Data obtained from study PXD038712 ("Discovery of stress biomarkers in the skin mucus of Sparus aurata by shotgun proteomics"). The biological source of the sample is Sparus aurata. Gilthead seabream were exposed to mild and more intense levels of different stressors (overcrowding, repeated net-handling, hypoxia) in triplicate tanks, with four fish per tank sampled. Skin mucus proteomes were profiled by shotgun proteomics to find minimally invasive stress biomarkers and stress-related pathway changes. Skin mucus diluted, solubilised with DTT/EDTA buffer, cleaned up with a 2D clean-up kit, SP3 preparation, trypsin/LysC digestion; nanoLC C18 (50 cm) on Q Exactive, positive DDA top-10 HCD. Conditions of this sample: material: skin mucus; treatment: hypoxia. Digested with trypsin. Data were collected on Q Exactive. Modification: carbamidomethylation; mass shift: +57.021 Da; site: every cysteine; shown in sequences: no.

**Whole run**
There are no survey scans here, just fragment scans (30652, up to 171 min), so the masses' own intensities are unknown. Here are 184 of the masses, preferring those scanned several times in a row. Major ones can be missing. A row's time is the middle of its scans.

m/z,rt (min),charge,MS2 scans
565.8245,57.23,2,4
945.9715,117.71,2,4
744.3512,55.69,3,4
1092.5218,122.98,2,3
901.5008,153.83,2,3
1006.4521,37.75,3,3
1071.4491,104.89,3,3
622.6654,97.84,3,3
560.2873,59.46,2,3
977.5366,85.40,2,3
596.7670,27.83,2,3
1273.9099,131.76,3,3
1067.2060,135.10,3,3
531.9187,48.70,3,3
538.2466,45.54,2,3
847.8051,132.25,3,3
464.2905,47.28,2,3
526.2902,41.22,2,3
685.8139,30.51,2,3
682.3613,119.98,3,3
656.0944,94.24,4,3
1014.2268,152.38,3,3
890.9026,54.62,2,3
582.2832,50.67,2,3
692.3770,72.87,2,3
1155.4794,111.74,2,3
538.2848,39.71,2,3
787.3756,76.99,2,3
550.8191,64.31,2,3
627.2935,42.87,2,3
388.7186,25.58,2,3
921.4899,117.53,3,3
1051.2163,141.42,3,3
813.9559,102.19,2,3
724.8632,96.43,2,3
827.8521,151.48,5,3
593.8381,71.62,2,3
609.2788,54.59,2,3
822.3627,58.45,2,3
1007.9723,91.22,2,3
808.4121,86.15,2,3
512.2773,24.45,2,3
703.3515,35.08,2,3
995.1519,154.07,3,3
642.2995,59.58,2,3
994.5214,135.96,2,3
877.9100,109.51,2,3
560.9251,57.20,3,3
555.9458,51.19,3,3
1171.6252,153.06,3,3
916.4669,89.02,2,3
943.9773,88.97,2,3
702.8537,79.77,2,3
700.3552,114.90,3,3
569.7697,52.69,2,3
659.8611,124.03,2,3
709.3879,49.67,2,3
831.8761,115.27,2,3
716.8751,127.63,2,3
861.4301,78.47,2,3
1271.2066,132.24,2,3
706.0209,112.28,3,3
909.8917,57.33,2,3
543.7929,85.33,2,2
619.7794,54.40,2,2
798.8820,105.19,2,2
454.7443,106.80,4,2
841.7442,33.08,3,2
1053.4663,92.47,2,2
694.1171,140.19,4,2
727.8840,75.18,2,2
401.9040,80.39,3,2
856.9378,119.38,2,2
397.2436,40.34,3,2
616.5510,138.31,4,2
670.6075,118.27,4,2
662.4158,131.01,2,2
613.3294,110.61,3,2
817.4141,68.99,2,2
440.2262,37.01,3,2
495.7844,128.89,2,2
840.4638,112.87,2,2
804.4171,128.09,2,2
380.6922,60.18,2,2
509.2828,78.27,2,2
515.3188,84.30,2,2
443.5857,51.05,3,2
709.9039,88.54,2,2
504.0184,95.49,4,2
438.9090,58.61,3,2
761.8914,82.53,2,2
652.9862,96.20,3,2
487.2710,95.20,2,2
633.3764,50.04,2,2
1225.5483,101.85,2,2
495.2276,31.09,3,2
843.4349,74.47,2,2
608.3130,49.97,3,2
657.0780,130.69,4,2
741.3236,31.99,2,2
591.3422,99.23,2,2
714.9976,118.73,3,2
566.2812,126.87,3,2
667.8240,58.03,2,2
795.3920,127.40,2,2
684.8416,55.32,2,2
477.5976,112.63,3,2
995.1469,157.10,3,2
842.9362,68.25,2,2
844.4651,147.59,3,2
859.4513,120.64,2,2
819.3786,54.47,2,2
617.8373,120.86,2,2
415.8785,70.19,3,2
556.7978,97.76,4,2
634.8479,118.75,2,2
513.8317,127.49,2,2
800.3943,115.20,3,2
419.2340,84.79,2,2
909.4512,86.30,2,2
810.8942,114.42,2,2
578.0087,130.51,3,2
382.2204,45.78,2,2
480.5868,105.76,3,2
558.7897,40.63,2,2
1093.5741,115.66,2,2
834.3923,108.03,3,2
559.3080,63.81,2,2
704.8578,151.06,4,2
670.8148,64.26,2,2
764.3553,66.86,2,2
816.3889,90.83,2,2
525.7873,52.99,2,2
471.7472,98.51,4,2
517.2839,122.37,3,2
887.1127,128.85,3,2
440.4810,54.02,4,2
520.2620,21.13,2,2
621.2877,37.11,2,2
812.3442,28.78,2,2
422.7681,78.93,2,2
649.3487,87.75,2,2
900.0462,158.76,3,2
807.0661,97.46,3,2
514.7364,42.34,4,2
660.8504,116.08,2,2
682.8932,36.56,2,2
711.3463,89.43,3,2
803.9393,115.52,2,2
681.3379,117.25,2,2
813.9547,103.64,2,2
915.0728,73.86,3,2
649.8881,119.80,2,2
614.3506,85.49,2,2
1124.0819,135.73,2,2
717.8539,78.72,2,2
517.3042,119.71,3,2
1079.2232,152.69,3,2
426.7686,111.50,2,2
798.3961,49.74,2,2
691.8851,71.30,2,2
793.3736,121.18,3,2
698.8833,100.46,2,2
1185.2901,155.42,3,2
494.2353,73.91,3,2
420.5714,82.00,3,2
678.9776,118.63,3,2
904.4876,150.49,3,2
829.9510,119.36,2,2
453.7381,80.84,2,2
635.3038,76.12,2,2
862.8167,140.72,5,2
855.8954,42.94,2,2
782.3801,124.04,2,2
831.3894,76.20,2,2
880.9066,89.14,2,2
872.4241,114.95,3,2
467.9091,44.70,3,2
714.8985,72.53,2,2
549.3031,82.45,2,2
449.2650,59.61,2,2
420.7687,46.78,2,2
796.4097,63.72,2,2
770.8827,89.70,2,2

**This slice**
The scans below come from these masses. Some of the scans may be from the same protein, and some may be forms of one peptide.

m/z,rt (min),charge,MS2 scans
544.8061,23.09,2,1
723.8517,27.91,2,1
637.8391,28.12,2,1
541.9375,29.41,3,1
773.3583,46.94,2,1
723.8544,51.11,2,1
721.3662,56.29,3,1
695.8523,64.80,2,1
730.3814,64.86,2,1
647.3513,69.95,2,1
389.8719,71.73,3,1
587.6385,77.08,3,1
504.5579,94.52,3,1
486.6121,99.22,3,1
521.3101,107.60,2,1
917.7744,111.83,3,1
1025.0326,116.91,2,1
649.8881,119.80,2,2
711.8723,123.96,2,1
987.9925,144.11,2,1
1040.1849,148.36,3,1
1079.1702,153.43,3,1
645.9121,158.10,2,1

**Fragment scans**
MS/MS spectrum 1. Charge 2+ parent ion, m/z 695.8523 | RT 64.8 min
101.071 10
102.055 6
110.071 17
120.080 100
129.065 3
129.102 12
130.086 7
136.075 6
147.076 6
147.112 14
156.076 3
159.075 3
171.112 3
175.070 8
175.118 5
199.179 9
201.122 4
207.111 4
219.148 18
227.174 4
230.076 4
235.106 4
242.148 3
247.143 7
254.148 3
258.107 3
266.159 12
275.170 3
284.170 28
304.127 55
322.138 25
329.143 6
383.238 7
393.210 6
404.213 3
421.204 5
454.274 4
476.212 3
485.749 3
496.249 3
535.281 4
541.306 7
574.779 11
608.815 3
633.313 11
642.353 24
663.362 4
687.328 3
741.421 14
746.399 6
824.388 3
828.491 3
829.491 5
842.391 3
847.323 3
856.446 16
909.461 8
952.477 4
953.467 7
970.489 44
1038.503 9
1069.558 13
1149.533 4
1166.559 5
Annotated peaks:
147.112 → y1 +K
284.170 → y2 +H
383.238 → y3 +V
454.274 → y4 +A
541.306 → y5 +S
642.353 → y6 +T
741.421 → y7 +V
856.446 → y8 +D
970.489 → y9 +N
485.749 → y9^2
1069.558 → y10 +V
535.281 → y10^2
608.815 → y11^2 +F
175.070 → b2 +SS
322.138 → b3 +F
421.204 → b4 +V
129.102 → y1-18
130.086 → y1-17
266.159 → y2-18
952.477 → y9-18
953.467 → y9-17
304.127 → b3-18
147.076 → a2
393.210 → a4
687.328 → precursor-17^2
159.075 → int. SA
171.112 → int. AV
201.122 → int. VT
207.111 → int. SF-28
219.148 → int. FV-28
230.076 → int. ND
235.106 → int. SF
247.143 → int. FV
329.143 → int. VND
476.212 → int. FVND
110.071 → immonium H
120.080 → immonium F
Candidates:
* SSFVNDVTSAVHK (99%)

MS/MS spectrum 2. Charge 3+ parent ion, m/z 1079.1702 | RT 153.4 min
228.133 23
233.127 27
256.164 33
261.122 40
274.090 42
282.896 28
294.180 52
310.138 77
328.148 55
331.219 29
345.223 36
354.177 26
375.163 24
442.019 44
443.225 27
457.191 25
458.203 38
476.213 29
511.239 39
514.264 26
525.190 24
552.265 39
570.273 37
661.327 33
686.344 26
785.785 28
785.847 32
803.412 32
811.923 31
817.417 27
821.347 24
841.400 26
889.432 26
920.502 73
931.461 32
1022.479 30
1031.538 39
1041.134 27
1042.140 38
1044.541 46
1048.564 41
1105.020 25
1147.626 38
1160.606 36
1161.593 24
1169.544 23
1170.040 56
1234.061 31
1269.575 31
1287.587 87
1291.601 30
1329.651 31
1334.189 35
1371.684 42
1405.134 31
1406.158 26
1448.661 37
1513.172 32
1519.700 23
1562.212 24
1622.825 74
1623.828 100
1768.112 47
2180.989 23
Annotated peaks:
331.219 → y2 +RR
511.239 → y8^2
1519.700 → y13
1105.020 → y18^2
1169.544 → y19^2 +E
1234.061 → y20^2 +E
1405.134 → y23^2 +N(deam)NL
1448.661 → y24^2 +S
1513.172 → y25^2 +E
1022.479 → y17-18^2
1170.040 → y19^2 isotope
Candidates:
* LPESN(deam)NLEEFWENLINGVDMVTEDDRR (55%)
* LPESNN(deam)LEEFWENLINGVDMVTEDDRR (30%)
The fragments leave the site open.

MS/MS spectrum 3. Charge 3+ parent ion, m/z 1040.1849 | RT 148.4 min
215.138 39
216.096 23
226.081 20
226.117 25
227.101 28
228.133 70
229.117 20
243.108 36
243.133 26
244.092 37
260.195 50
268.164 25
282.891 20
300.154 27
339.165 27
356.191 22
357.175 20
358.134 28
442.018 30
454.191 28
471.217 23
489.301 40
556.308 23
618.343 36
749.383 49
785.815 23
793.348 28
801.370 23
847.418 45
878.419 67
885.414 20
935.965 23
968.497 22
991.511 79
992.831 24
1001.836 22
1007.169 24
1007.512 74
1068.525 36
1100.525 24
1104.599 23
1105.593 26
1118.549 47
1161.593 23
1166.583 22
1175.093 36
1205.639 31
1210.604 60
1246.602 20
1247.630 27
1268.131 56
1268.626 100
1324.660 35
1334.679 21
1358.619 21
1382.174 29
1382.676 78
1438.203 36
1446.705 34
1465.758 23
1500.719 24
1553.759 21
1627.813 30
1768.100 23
Annotated peaks:
260.195 → y2 +LK
489.301 → y4 +TQ
618.343 → y5 +E
749.383 → y6 +M
878.419 → y7 +E
991.511 → y8 +L
1104.599 → y9 +L
1205.639 → y10 +T
1334.679 → y11 +E
1118.549 → y19^2
1175.093 → y20^2 +L
1210.604 → y21^2 +A
1268.131 → y22^2 +D
1324.660 → y23^2 +L
1382.174 → y24^2 +D
228.133 → b2 +LN
356.191 → b3 +Q
471.217 → b4 +D
339.165 → b3-17
454.191 → b4-17
300.154 → int. LDA
357.175 → int. QDL
358.134 → int. NQD
1105.593 → y9 isotope
1268.626 → y22^2 isotope
1382.676 → y24^2 isotope
Candidates:
* LNQDLDALTAERDDLTETLLEMETQLK (99%)

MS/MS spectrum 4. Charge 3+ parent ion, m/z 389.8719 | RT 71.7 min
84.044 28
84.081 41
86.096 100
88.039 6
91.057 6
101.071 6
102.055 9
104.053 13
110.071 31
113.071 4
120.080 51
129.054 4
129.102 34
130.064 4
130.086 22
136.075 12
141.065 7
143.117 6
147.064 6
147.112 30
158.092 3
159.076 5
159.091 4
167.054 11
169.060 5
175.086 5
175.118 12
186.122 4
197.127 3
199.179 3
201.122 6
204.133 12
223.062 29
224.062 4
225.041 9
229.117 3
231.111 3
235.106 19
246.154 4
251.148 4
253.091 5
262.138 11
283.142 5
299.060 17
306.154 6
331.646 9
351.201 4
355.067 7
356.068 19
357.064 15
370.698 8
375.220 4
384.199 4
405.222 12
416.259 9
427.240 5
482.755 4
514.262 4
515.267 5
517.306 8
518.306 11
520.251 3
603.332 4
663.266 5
Annotated peaks:
147.112 → y1 +K
262.138 → y2 +D
375.220 → y3 +L
603.332 → y5 +DL
370.698 → y6^2 +H
427.240 → y7^2 +L
129.102 → y1-18
130.086 → y1-17
482.755 → y8-18^2
169.060 → b2-17
663.266 → b6-17
331.646 → b6-18^2
101.071 → a1
158.092 → a2
84.044 → immonium E-18
84.081 → immonium K-17
86.096 → immonium L/I
88.039 → immonium D
102.055 → immonium E
110.071 → immonium H
Candidates:
* QGELHDLLDK (99%)

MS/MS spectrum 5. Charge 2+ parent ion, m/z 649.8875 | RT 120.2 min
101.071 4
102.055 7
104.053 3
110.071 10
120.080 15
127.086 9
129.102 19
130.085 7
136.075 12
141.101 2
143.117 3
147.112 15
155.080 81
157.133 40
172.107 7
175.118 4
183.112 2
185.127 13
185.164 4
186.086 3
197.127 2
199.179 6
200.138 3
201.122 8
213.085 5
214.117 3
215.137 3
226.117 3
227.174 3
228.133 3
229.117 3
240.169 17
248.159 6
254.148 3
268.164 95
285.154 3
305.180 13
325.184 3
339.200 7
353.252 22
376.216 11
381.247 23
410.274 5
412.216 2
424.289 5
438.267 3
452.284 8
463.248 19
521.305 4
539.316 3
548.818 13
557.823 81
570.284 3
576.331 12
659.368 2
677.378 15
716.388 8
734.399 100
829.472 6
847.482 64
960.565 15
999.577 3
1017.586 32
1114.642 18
Annotated peaks:
147.112 → y1 +K
248.159 → y2 +T
305.180 → y3 +G
376.216 → y4 +A
463.248 → y5 +S
576.331 → y6 +L
677.378 → y7 +T
734.399 → y8 +G
847.482 → y9 +L
960.565 → y10 +L
1017.586 → y11 +G
1114.642 → y12 +P
557.823 → y12^2
185.127 → b2 +AL
339.200 → b4 +PG
452.284 → b5 +L
129.102 → y1-18
130.085 → y1-17
659.368 → y7-18
716.388 → y8-18
829.472 → y9-18
999.577 → y11-18
548.818 → y12-18^2
157.133 → a2
424.289 → a5
127.086 → int. PG-28
155.080 → int. PG
183.112 → int. LS-18
197.127 → int. TL-18
199.179 → int. LL-28
201.122 → int. LS
215.137 → int. TL
227.174 → int. LL
268.164 → int. LPG
381.247 → int. LPGL
438.267 → int. PGLLG
539.316 → int. PGLLGT
Candidates:
* ALPGLLGTLSAGTK (99%)

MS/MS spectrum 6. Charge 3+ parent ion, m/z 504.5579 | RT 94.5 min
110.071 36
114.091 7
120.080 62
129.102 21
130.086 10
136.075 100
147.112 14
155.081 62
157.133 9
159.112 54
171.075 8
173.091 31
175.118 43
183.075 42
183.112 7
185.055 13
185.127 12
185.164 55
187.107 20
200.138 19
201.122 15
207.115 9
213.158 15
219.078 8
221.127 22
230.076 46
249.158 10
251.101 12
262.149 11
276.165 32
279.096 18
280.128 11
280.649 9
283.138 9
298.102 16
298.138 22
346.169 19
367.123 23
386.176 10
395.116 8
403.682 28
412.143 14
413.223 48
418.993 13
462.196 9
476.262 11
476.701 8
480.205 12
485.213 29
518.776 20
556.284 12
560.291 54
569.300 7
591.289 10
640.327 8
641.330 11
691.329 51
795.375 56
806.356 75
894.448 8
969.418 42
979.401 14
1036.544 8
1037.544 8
Annotated peaks: none made
Candidates: none found

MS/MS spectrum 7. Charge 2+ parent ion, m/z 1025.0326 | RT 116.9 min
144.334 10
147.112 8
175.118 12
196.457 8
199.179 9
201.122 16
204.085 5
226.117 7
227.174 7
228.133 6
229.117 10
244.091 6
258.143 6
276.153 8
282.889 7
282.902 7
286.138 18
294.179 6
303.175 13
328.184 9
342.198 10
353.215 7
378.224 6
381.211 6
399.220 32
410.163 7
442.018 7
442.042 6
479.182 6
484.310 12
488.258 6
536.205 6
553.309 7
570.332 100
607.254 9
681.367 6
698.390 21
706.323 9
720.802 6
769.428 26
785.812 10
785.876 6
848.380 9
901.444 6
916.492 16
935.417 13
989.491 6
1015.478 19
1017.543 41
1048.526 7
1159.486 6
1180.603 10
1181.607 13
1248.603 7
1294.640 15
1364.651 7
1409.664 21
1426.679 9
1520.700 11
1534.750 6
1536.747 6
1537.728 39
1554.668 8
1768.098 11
Annotated peaks:
175.118 → y1 +R
303.175 → y2 +Q
570.332 → y5 +PGI
698.390 → y6 +Q
769.428 → y7 +A
916.492 → y8 +F
1017.543 → y9 +T
1180.603 → y10 +Y
1294.640 → y11 +N
1409.664 → y12 +D
1537.728 → y13 +Q
227.174 → b2 +LL
342.198 → b3 +D
399.220 → b4 +G
553.309 → y5-17
681.367 → y6-17
1520.700 → y13-17
381.211 → b4-18
199.179 → a2
201.122 → int. LD-28
226.117 → int. QP
229.117 → int. LD
244.091 → int. QD
286.138 → int. LDG
1181.607 → y10 isotope
Candidates:
* LLDGIQDNYTFAQPGIQR (90%)

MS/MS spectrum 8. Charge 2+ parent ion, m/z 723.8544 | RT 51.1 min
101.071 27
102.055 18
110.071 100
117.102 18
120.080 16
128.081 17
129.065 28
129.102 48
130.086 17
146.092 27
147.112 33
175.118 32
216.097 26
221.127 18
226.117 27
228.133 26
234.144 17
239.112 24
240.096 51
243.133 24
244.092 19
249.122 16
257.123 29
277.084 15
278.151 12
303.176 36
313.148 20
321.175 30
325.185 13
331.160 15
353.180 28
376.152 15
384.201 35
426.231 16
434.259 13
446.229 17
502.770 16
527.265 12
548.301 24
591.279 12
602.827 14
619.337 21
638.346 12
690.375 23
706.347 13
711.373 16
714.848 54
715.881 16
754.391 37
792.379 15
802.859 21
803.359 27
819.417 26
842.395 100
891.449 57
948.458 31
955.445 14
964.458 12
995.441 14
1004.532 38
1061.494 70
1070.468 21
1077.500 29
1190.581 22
Annotated peaks:
147.112 → y1 +K
234.144 → y2 +S
321.175 → y3 +S
434.259 → y4 +L
548.301 → y5 +N
619.337 → y6 +A
690.375 → y7 +A
819.417 → y8 +E
948.458 → y9 +E
1077.500 → y10 +E
1190.581 → y11 +L
257.123 → b2 +QQ
129.102 → y1-18
130.086 → y1-17
239.112 → b2-18
240.096 → b2-17
353.180 → b3-17
995.441 → b9-18
101.071 → a1
714.848 → precursor-18^2
102.055 → immonium E
Candidates:
* QQLEEEAANLSSK (99%)
Further peaks fit a co-eluting peptide: ATASILHNLSHQR (2+), giving y1 175.118, y2 303.176, b4 331.160, y4 527.265, y6 754.391, y7 891.449, y8 1004.532

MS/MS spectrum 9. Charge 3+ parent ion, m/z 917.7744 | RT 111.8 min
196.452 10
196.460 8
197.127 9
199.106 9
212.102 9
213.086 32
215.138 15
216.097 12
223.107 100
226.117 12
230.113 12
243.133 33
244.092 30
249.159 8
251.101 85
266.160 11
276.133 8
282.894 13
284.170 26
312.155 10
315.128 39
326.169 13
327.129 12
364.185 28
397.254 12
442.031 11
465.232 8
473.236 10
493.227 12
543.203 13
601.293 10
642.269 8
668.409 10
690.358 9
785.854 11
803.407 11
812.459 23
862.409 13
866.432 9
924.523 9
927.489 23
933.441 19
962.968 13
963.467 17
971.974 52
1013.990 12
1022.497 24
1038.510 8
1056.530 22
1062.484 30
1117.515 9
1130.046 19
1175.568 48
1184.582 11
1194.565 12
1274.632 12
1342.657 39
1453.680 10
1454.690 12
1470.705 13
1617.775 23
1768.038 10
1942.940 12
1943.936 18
Annotated peaks:
284.170 → y2 +HK
397.254 → y3 +L
668.409 → y6 +SAL
812.459 → y8 +GS
927.489 → y9 +D
1056.530 → y10 +E
1184.582 → y11 +Q
1342.657 → y13 +GT
1470.705 → y14 +Q
1617.775 → y15 +F
1942.940 → y18 +PDL
971.974 → y18^2
1022.497 → y19^2 +T
1130.046 → y21^2 +SQ
1194.565 → y22^2 +E
251.101 → b2 +SY
364.185 → b3 +L
493.227 → b4 +E
266.160 → y2-18
1038.510 → y10-18
1453.680 → y14-17
962.968 → y18-18^2
963.467 → y18-17^2
1013.990 → y19-17^2
223.107 → a2
465.232 → a4
199.106 → int. TP
212.102 → int. QT-18
213.086 → int. PD
215.138 → int. LE-28
216.097 → int. SQ
230.113 → int. QT
243.133 → int. LE
276.133 → int. FQ
326.169 → int. PDL
473.236 → int. PDLF
601.293 → int. PDLFQ
1454.690 → y14-17 isotope
1943.936 → y18 isotope
Candidates:
* SYLESQTPDLFQGTQEDGSSALLHK (99%)

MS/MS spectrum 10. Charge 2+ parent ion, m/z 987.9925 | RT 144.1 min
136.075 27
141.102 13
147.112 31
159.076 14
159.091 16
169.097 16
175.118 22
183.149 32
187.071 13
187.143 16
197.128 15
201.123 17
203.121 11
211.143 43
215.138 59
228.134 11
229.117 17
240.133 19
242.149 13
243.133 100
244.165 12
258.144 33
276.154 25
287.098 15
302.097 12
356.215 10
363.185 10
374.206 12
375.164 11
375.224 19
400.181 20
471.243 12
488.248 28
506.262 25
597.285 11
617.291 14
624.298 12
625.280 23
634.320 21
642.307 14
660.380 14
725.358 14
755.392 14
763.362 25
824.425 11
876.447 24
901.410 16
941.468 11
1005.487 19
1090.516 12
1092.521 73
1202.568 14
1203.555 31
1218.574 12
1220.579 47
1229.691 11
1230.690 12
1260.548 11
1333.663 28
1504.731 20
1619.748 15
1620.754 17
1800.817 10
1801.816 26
Annotated peaks:
147.112 → y1 +K
276.154 → y2 +E
375.224 → y3 +V
506.262 → y4 +M
634.320 → y5 +Q
763.362 → y6 +E
876.447 → y7 +L
1005.487 → y8 +E
1092.521 → y9 +S
1220.579 → y10 +Q
1333.663 → y11 +L
1504.731 → y13 +GN
1619.748 → y14 +N(deam)
243.133 → b2 +LE
356.215 → b3 +L
471.243 → b4 +N(deam)
642.307 → b6 +GN
755.392 → b7 +L
258.144 → y2-18
488.248 → y4-18
617.291 → y5-17
1202.568 → y10-18
1203.555 → y10-17
624.298 → b6-18
625.280 → b6-17
215.138 → a2
201.123 → int. LN(deam)-28
228.134 → int. NL
229.117 → int. LN(deam)
242.149 → int. LQ
287.098 → int. N(deam)GN
400.181 → int. LN(deam)GN
1620.754 → y14 isotope
Candidates:
* LELN(deam)GNLQSELEQMVEK (99%)

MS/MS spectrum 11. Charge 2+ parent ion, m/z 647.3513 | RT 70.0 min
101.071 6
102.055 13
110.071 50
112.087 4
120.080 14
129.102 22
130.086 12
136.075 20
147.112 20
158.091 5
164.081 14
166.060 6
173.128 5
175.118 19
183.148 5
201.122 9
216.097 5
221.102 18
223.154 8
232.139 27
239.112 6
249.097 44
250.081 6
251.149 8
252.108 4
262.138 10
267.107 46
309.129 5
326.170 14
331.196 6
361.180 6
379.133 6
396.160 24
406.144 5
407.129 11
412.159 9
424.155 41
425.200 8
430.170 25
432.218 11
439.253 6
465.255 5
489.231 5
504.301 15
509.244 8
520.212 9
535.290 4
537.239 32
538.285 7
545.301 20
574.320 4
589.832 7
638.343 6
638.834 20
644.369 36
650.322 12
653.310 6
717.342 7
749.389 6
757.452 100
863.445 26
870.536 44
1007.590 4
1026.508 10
Annotated peaks: none made
Candidates: no peptide assigned
A peptide near this m/z would explain some peaks: EHYPLDLYDK (2+), giving y1 147.112, y2 262.138, b2 267.107, y3 425.200, b3 430.170, y4 538.285, y5 653.310, y7 863.445, y8 1026.508

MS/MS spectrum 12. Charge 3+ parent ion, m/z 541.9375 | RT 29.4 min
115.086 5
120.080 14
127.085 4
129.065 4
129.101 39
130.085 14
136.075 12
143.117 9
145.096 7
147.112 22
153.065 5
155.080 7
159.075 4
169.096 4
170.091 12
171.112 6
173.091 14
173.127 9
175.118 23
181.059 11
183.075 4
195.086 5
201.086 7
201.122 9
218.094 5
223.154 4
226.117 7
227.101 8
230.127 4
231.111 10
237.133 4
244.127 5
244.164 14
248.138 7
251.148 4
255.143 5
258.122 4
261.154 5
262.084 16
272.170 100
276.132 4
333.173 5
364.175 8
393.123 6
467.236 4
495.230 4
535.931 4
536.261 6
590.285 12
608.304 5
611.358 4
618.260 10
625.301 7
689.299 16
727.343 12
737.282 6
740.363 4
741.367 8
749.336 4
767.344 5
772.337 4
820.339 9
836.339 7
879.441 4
Annotated peaks:
147.112 → y1 +K
261.154 → y2 +N
590.285 → y6
727.343 → y7 +H
364.175 → y7^2
625.301 → y12^2
276.132 → b2 +QF
129.101 → y1-18
130.085 → y1-17
244.127 → y2-17
258.122 → b2-18
495.230 → b4-17
767.344 → b7-17
879.441 → b8-18
248.138 → a2
535.931 → precursor-18^3
536.261 → precursor-17^3
120.080 → immonium F
Candidates:
* QFVHGNTIHGSGQNK (90%)
Further peaks fit a co-eluting peptide: NM(ox)MAACDPR (2+), giving y1 175.118, b2 262.084, y2 272.170, b3 393.123, y5 618.260, y6 689.299, y7 820.339

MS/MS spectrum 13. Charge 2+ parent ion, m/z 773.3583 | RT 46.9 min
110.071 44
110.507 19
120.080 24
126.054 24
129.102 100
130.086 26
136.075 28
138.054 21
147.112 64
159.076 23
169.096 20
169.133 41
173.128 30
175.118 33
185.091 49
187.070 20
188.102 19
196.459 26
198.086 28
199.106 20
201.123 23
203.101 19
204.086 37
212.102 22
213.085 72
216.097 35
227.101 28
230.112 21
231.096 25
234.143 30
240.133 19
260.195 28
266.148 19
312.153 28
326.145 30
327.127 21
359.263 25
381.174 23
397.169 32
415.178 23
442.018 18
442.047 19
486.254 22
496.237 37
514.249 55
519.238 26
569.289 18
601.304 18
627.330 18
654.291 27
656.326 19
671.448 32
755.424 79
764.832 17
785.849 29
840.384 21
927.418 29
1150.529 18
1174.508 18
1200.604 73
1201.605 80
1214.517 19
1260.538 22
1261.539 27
Annotated peaks: none made
Candidates: unassigned

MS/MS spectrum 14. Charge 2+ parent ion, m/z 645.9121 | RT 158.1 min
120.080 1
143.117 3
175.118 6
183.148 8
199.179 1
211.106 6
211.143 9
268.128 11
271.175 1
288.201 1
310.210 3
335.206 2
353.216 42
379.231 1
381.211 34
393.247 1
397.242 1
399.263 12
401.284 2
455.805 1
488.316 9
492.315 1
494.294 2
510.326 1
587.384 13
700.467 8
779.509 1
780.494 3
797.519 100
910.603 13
Annotated peaks:
175.118 → y1 +R
288.201 → y2 +L
401.284 → y3 +L
488.316 → y4 +S
587.384 → y5 +V
700.467 → y6 +L
797.519 → y7 +P
399.263 → y7^2
910.603 → y8 +L
455.805 → y8^2
211.106 → b2 +LN(-nh3)
268.128 → b3 +G
381.211 → b4 +I
494.294 → b5 +L
271.175 → y2-17
779.509 → y7-18
780.494 → y7-17
353.216 → a4
183.148 → int. LP-28
211.143 → int. LP
310.210 → int. PLV
397.242 → int. PLVS
510.326 → int. PLVSL
Candidates:
* LN(-nh3)GILPLVSLLR (75%)

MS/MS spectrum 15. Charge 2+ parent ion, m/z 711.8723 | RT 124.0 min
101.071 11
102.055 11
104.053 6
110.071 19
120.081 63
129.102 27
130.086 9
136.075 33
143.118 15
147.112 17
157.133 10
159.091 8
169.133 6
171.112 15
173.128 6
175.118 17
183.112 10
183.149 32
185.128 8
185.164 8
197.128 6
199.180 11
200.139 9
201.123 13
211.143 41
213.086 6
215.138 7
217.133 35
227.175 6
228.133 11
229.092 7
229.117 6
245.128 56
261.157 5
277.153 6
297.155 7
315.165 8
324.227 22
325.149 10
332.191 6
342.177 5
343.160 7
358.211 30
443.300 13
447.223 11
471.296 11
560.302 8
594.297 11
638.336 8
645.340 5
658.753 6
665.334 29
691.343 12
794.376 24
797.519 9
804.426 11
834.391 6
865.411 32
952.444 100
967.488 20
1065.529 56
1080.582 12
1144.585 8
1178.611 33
Annotated peaks:
175.118 → y1 +R
594.297 → y5
665.334 → y6 +A
794.376 → y7 +E
865.411 → y8 +A
952.444 → y9 +S
1065.529 → y10 +L
1178.611 → y11 +L
638.336 → y12^2 +P
245.128 → b2 +FP
358.211 → b3 +L
471.296 → b4 +L
217.133 → a2
443.300 → a4
173.128 → int. LS-28
183.112 → int. LS-18
183.149 → int. PL-28
199.180 → int. LL-28
201.123 → int. LS
211.143 → int. PL
227.175 → int. LL
324.227 → int. PLL
102.055 → immonium E
120.081 → immonium F
Candidates:
* FPLLSAEAFANSR (99%)

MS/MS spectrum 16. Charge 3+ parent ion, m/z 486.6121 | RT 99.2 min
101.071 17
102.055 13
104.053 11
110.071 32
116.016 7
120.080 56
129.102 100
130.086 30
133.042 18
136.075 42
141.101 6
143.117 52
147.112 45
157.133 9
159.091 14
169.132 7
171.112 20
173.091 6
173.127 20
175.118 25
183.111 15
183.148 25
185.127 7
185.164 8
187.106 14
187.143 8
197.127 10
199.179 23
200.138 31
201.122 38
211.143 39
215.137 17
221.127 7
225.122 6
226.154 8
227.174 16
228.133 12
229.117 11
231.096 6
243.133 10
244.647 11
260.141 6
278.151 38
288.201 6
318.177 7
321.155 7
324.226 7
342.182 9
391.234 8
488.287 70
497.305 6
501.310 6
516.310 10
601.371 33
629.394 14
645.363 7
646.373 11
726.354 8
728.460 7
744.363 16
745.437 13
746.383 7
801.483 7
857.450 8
Annotated peaks:
147.112 → y1 +K
278.151 → y2 +M
391.234 → y3 +L
488.287 → y4 +P
244.647 → y4^2
601.371 → y5 +L
801.483 → y7 +SI
171.112 → b2 +GL
497.305 → b5 +KPT
744.363 → b7 +CS
857.450 → b8 +I
129.102 → y1-18
130.086 → y1-17
260.141 → y2-18
141.101 → b3-18^2
726.354 → b7-18
143.117 → a2
324.226 → int. ILP
342.182 → int. PLM
104.053 → immonium M
133.042 → immonium C(cam)
Candidates:
* GLKPTCSILPLMK (99%)

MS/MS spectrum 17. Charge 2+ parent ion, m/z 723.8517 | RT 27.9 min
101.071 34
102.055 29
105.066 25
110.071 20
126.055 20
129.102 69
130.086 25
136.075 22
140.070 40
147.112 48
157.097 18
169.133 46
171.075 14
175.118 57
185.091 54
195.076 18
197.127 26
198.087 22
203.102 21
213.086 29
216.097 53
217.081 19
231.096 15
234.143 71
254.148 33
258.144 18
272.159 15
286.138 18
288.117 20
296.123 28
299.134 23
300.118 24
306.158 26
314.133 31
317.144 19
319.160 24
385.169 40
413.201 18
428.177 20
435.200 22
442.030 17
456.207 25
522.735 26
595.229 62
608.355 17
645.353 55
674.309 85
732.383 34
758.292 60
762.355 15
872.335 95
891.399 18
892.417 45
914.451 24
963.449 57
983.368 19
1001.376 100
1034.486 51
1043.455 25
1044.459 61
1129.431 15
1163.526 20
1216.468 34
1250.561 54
Annotated peaks:
147.112 → y1 +K
234.143 → y2 +S
645.353 → y6
732.383 → y7 +S
892.417 → y8 +C
963.449 → y9 +A
1034.486 → y10 +A
1163.526 → y11 +E
1250.561 → y12 +S
674.309 → y13^2 +P
197.127 → b2 +VP
413.201 → b4 +SE
129.102 → y1-18
130.086 → y1-17
169.133 → a2
288.117 → int. SEA
296.123 → int. PSE-18
299.134 → int. PSN
314.133 → int. PSE
385.169 → int. PSEA
456.207 → int. PSEAA
102.055 → immonium E
Candidates:
* VPSEAACSPSNISK (99%)
Further peaks fit a co-eluting peptide: ETSQENYCEMR (2+), giving y1 175.118, b2 231.096, y2 306.158, y3 435.200, y4 595.229, y5 758.292, y6 872.335, y7 1001.376, y8 1129.431, y9 1216.468

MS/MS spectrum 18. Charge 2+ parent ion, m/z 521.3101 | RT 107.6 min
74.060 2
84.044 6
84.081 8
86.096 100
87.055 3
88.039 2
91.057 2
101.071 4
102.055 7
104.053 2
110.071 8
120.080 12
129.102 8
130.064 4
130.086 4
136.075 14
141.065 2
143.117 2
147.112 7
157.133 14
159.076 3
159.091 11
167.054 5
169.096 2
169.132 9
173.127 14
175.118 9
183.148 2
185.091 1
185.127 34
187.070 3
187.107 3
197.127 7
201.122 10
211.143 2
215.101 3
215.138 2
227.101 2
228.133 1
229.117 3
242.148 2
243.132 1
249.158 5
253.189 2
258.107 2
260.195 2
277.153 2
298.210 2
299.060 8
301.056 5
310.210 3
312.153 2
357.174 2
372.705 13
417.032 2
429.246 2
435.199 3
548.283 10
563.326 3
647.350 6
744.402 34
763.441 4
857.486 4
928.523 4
Annotated peaks:
175.118 → y1 +R
435.199 → y3 +ME
548.283 → y4 +L
647.350 → y5 +V
744.402 → y6 +P
372.705 → y6^2
857.486 → y7 +L
429.246 → y7^2
928.523 → y8 +A
185.127 → b2 +IA
298.210 → b3 +L
157.133 → a2
169.132 → int. PV-28
183.148 → int. LP-28
197.127 → int. PV
211.143 → int. LP
310.210 → int. LPV
84.044 → immonium E-18
86.096 → immonium L/I
102.055 → immonium E
104.053 → immonium M
Candidates:
* IALPVLMER (99%)

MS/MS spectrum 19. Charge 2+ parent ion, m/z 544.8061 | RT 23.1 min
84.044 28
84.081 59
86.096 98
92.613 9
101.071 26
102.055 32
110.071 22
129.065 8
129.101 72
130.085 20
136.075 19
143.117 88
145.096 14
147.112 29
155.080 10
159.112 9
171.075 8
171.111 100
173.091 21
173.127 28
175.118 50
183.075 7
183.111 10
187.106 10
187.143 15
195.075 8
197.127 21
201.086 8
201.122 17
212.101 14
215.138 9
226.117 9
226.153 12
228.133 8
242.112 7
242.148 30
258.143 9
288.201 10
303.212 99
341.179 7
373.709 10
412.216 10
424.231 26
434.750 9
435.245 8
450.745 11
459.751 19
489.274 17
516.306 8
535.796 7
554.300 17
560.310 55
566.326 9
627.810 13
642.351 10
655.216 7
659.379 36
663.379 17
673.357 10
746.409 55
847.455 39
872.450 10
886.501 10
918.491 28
Annotated peaks:
175.118 → y1 +R
303.212 → y2 +K
489.274 → y4 +AD
560.310 → y5 +A
659.379 → y6 +V
746.409 → y7 +S
373.709 → y7^2
847.455 → y8 +T
424.231 → y8^2
918.491 → y9 +A
459.751 → y9^2
171.111 → b2 +GL
242.148 → b3 +A
642.351 → y6-17
450.745 → y9-18^2
412.216 → b5-18
143.117 → a2
535.796 → precursor-18^2
145.096 → int. AT-28
155.080 → int. AT-18
159.112 → int. SV-28
173.091 → int. AT
187.106 → int. SV
258.143 → int. SVA
84.081 → immonium K-17
86.096 → immonium L/I
Candidates:
* GLATSVAADKR (99%)

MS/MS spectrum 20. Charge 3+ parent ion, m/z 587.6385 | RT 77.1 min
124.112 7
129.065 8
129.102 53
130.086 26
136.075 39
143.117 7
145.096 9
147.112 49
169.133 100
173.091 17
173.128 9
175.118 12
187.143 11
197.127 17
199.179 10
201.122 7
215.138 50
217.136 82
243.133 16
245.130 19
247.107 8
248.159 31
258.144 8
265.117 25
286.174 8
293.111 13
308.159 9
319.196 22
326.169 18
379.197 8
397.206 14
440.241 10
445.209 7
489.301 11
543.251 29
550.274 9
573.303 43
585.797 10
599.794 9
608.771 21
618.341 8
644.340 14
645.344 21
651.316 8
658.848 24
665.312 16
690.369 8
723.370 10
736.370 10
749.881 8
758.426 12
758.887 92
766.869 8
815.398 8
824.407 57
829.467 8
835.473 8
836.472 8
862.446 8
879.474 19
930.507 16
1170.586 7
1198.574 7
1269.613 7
Annotated peaks:
147.112 → y1 +K
248.159 → y2 +T
319.196 → y3 +A
489.301 → y5 +GI
618.341 → y6 +E
658.848 → y11^2
723.370 → y12^2 +E
758.887 → y13^2 +A
824.407 → y14^2 +M
245.130 → b2 +IM
445.209 → b4 +AE
665.312 → b11^2
129.102 → y1-18
130.086 → y1-17
749.881 → y13-18^2
815.398 → y14-18^2
217.136 → a2
145.096 → int. AT-28
173.091 → int. AT
215.138 → int. EI-28
243.133 → int. EI
265.117 → int. YE-28
286.174 → int. IAT
293.111 → int. YE
136.075 → immonium Y
Candidates:
* IMAEIREHYEGIATK (99%)

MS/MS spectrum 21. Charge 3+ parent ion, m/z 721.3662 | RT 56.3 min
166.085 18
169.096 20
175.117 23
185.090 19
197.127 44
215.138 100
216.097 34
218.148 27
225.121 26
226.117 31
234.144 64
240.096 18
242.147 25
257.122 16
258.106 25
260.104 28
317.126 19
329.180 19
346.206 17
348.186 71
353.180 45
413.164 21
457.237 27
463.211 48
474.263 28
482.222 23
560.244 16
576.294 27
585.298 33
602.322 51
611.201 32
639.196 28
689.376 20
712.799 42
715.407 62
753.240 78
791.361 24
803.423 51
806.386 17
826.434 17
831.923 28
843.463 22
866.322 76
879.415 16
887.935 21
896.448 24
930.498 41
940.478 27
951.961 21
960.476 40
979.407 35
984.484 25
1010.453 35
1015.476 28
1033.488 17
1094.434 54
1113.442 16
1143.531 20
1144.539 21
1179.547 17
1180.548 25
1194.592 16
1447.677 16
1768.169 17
Annotated peaks:
218.148 → y2 +AK
346.206 → y3 +Q
474.263 → y4 +Q
602.322 → y5 +Q
715.407 → y6 +L
843.463 → y7 +Q
930.498 → y8 +S
831.923 → y14^2
896.448 → y15^2 +E
960.476 → y16^2 +Q
1033.488 → b8
1447.677 → b12
329.180 → y3-17
457.237 → y4-17
585.298 → y5-17
826.434 → y7-17
887.935 → y15-17^2
951.961 → y16-17^2
225.121 → b2-18
353.180 → b3-18
482.222 → b4-18
1015.476 → b8-18
1143.531 → b9-18
215.138 → a2
1144.539 → b9-18 isotope
Candidates:
* ELQEYRVDQASQLQQQAK (99%)

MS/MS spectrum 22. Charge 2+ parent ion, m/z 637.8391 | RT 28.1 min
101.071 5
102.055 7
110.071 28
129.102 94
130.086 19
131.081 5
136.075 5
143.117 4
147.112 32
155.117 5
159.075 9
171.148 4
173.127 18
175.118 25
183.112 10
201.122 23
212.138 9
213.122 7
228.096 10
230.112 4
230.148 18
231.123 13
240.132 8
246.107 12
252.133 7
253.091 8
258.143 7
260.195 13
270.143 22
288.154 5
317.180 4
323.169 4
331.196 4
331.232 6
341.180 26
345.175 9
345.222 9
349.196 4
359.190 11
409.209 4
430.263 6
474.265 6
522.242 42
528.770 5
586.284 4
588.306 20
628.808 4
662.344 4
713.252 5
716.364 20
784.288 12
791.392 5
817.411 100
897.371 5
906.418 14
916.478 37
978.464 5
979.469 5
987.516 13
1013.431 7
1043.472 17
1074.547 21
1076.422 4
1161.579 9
Annotated peaks:
175.118 → y1 +R
345.222 → y3 +AV
474.265 → y4 +E
588.306 → y5 +N
716.364 → y6 +Q
817.411 → y7 +T
409.209 → y7^2
916.478 → y8 +V
987.516 → y9 +A
1074.547 → y10 +S
1161.579 → y11 +S
201.122 → b2 +LS
288.154 → b3 +S
359.190 → b4 +A
528.770 → y10-18^2
183.112 → b2-18
270.143 → b3-18
341.180 → b4-18
173.127 → a2
331.196 → a4
131.081 → int. SA-28
159.075 → int. SA
228.096 → int. SSA-18
230.112 → int. TQ
240.132 → int. SAV-18
246.107 → int. SSA
258.143 → int. SAV
345.175 → int. SSAV
101.071 → immonium Q
102.055 → immonium E
Candidates:
* LSSAVTQNEAVR (99%)

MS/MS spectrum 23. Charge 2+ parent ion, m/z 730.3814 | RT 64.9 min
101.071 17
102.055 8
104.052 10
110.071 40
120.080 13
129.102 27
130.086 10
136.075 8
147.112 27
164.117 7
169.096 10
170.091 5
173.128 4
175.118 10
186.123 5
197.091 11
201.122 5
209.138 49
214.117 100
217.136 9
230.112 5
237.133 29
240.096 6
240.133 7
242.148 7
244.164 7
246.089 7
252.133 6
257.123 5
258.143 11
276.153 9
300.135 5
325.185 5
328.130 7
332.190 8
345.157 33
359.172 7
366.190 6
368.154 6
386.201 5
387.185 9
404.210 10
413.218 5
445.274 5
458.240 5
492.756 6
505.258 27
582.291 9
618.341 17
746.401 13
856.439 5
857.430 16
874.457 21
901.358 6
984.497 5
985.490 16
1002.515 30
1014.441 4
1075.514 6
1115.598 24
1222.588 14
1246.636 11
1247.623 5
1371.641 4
Annotated peaks:
147.112 → y1 +K
276.153 → y2 +E
404.210 → y3 +Q
505.258 → y4 +T
618.341 → y5 +L
746.401 → y6 +Q
874.457 → y7 +Q
1002.515 → y8 +Q
1115.598 → y9 +L
1246.636 → y10 +M
214.117 → b2 +VN
345.157 → b3 +M
458.240 → b4 +L
129.102 → y1-18
130.086 → y1-17
258.143 → y2-18
386.201 → y3-18
387.185 → y3-17
856.439 → y7-18
857.430 → y7-17
984.497 → y8-18
985.490 → y8-17
492.756 → y8-18^2
197.091 → b2-17
328.130 → b3-17
186.123 → a2
230.112 → int. TQ
242.148 → int. LQ
246.089 → int. NM
257.123 → int. QQ
359.172 → int. NML
101.071 → immonium Q
102.055 → immonium E
104.052 → immonium M
Candidates:
* VNMLQQQLTQEK (99%)

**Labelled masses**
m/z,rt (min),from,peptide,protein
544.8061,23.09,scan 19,GLATSVAADKR,FASN
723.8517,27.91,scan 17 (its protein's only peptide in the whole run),VPSEAACSPSNISK,Golgi reassembly-stacking protein 1-like (A0A671XN89) (rests on one peptide)
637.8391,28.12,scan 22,LSSAVTQNEAVR,GCC2
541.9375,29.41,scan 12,QFVHGNTIHGSGQNK,PKP1
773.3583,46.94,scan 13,no label,-
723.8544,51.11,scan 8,QQLEEEAANLSSK,UACA
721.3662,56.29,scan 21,ELQEYRVDQASQLQQQAK,UACA
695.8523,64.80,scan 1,SSFVNDVTSAVHK,PKP1
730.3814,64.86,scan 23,VNMLQQQLTQEK,UACA
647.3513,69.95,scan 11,no label,-
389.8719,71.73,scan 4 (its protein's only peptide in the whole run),QGELHDLLDK,MYBBP1A (rests on one peptide)
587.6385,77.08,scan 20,IMAEIREHYEGIATK,"Keratin, type I cytoskeletal 13-like (A0A671WCZ8) (or a close relative)"
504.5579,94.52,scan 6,no label,-
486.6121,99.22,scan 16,GLKPTCSILPLMK,FASN
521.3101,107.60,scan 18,IALPVLMER,PKP1
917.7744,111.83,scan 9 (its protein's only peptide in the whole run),SYLESQTPDLFQGTQEDGSSALLHK,NACHT domain-containing protein (A0A671UZ28) (rests on one peptide)
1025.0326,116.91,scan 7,LLDGIQDNYTFAQPGIQR,TBC1D22A
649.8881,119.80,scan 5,ALPGLLGTLSAGTK,PKP1
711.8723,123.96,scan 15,FPLLSAEAFANSR,FASN
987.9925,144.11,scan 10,LELN(deam)GNLQSELEQMVEK,FASN
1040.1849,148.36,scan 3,LNQDLDALTAERDDLTETLLEMETQLK,UACA
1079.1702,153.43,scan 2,LPESN(deam)NLEEFWENLINGVDMVTEDDRR (site uncertain),FASN
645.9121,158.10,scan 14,LN(-nh3)GILPLVSLLR (uncertain),"PKP1, if the peptide is right"

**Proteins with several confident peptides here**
- Scans 1, 5, 12 and 18: 4 peptides of Plakophilin 1b (PKP1, A0A671YUV4). These scans cover residues 218-232, 399-407, 643-656 and 736-748 of its 754 residues. Scan 14 may belong here too.
- Scans 2, 10, 15, 16 and 19: 5 peptides of Fatty acid synthase (FASN, A0A671VHI6). These scans cover residues 13-39, 752-764, 1174-1190, 1610-1620 and 1701-1713 of its 2493 residues.
- Scans 3, 8, 21 and 23: 4 peptides of Uveal autoantigen with coiled-coil domains and ankyrin repeats (UACA, A0A671TN14). These scans cover residues 335-346, 588-614, 1145-1162 and 1224-1236 of its 1409 residues.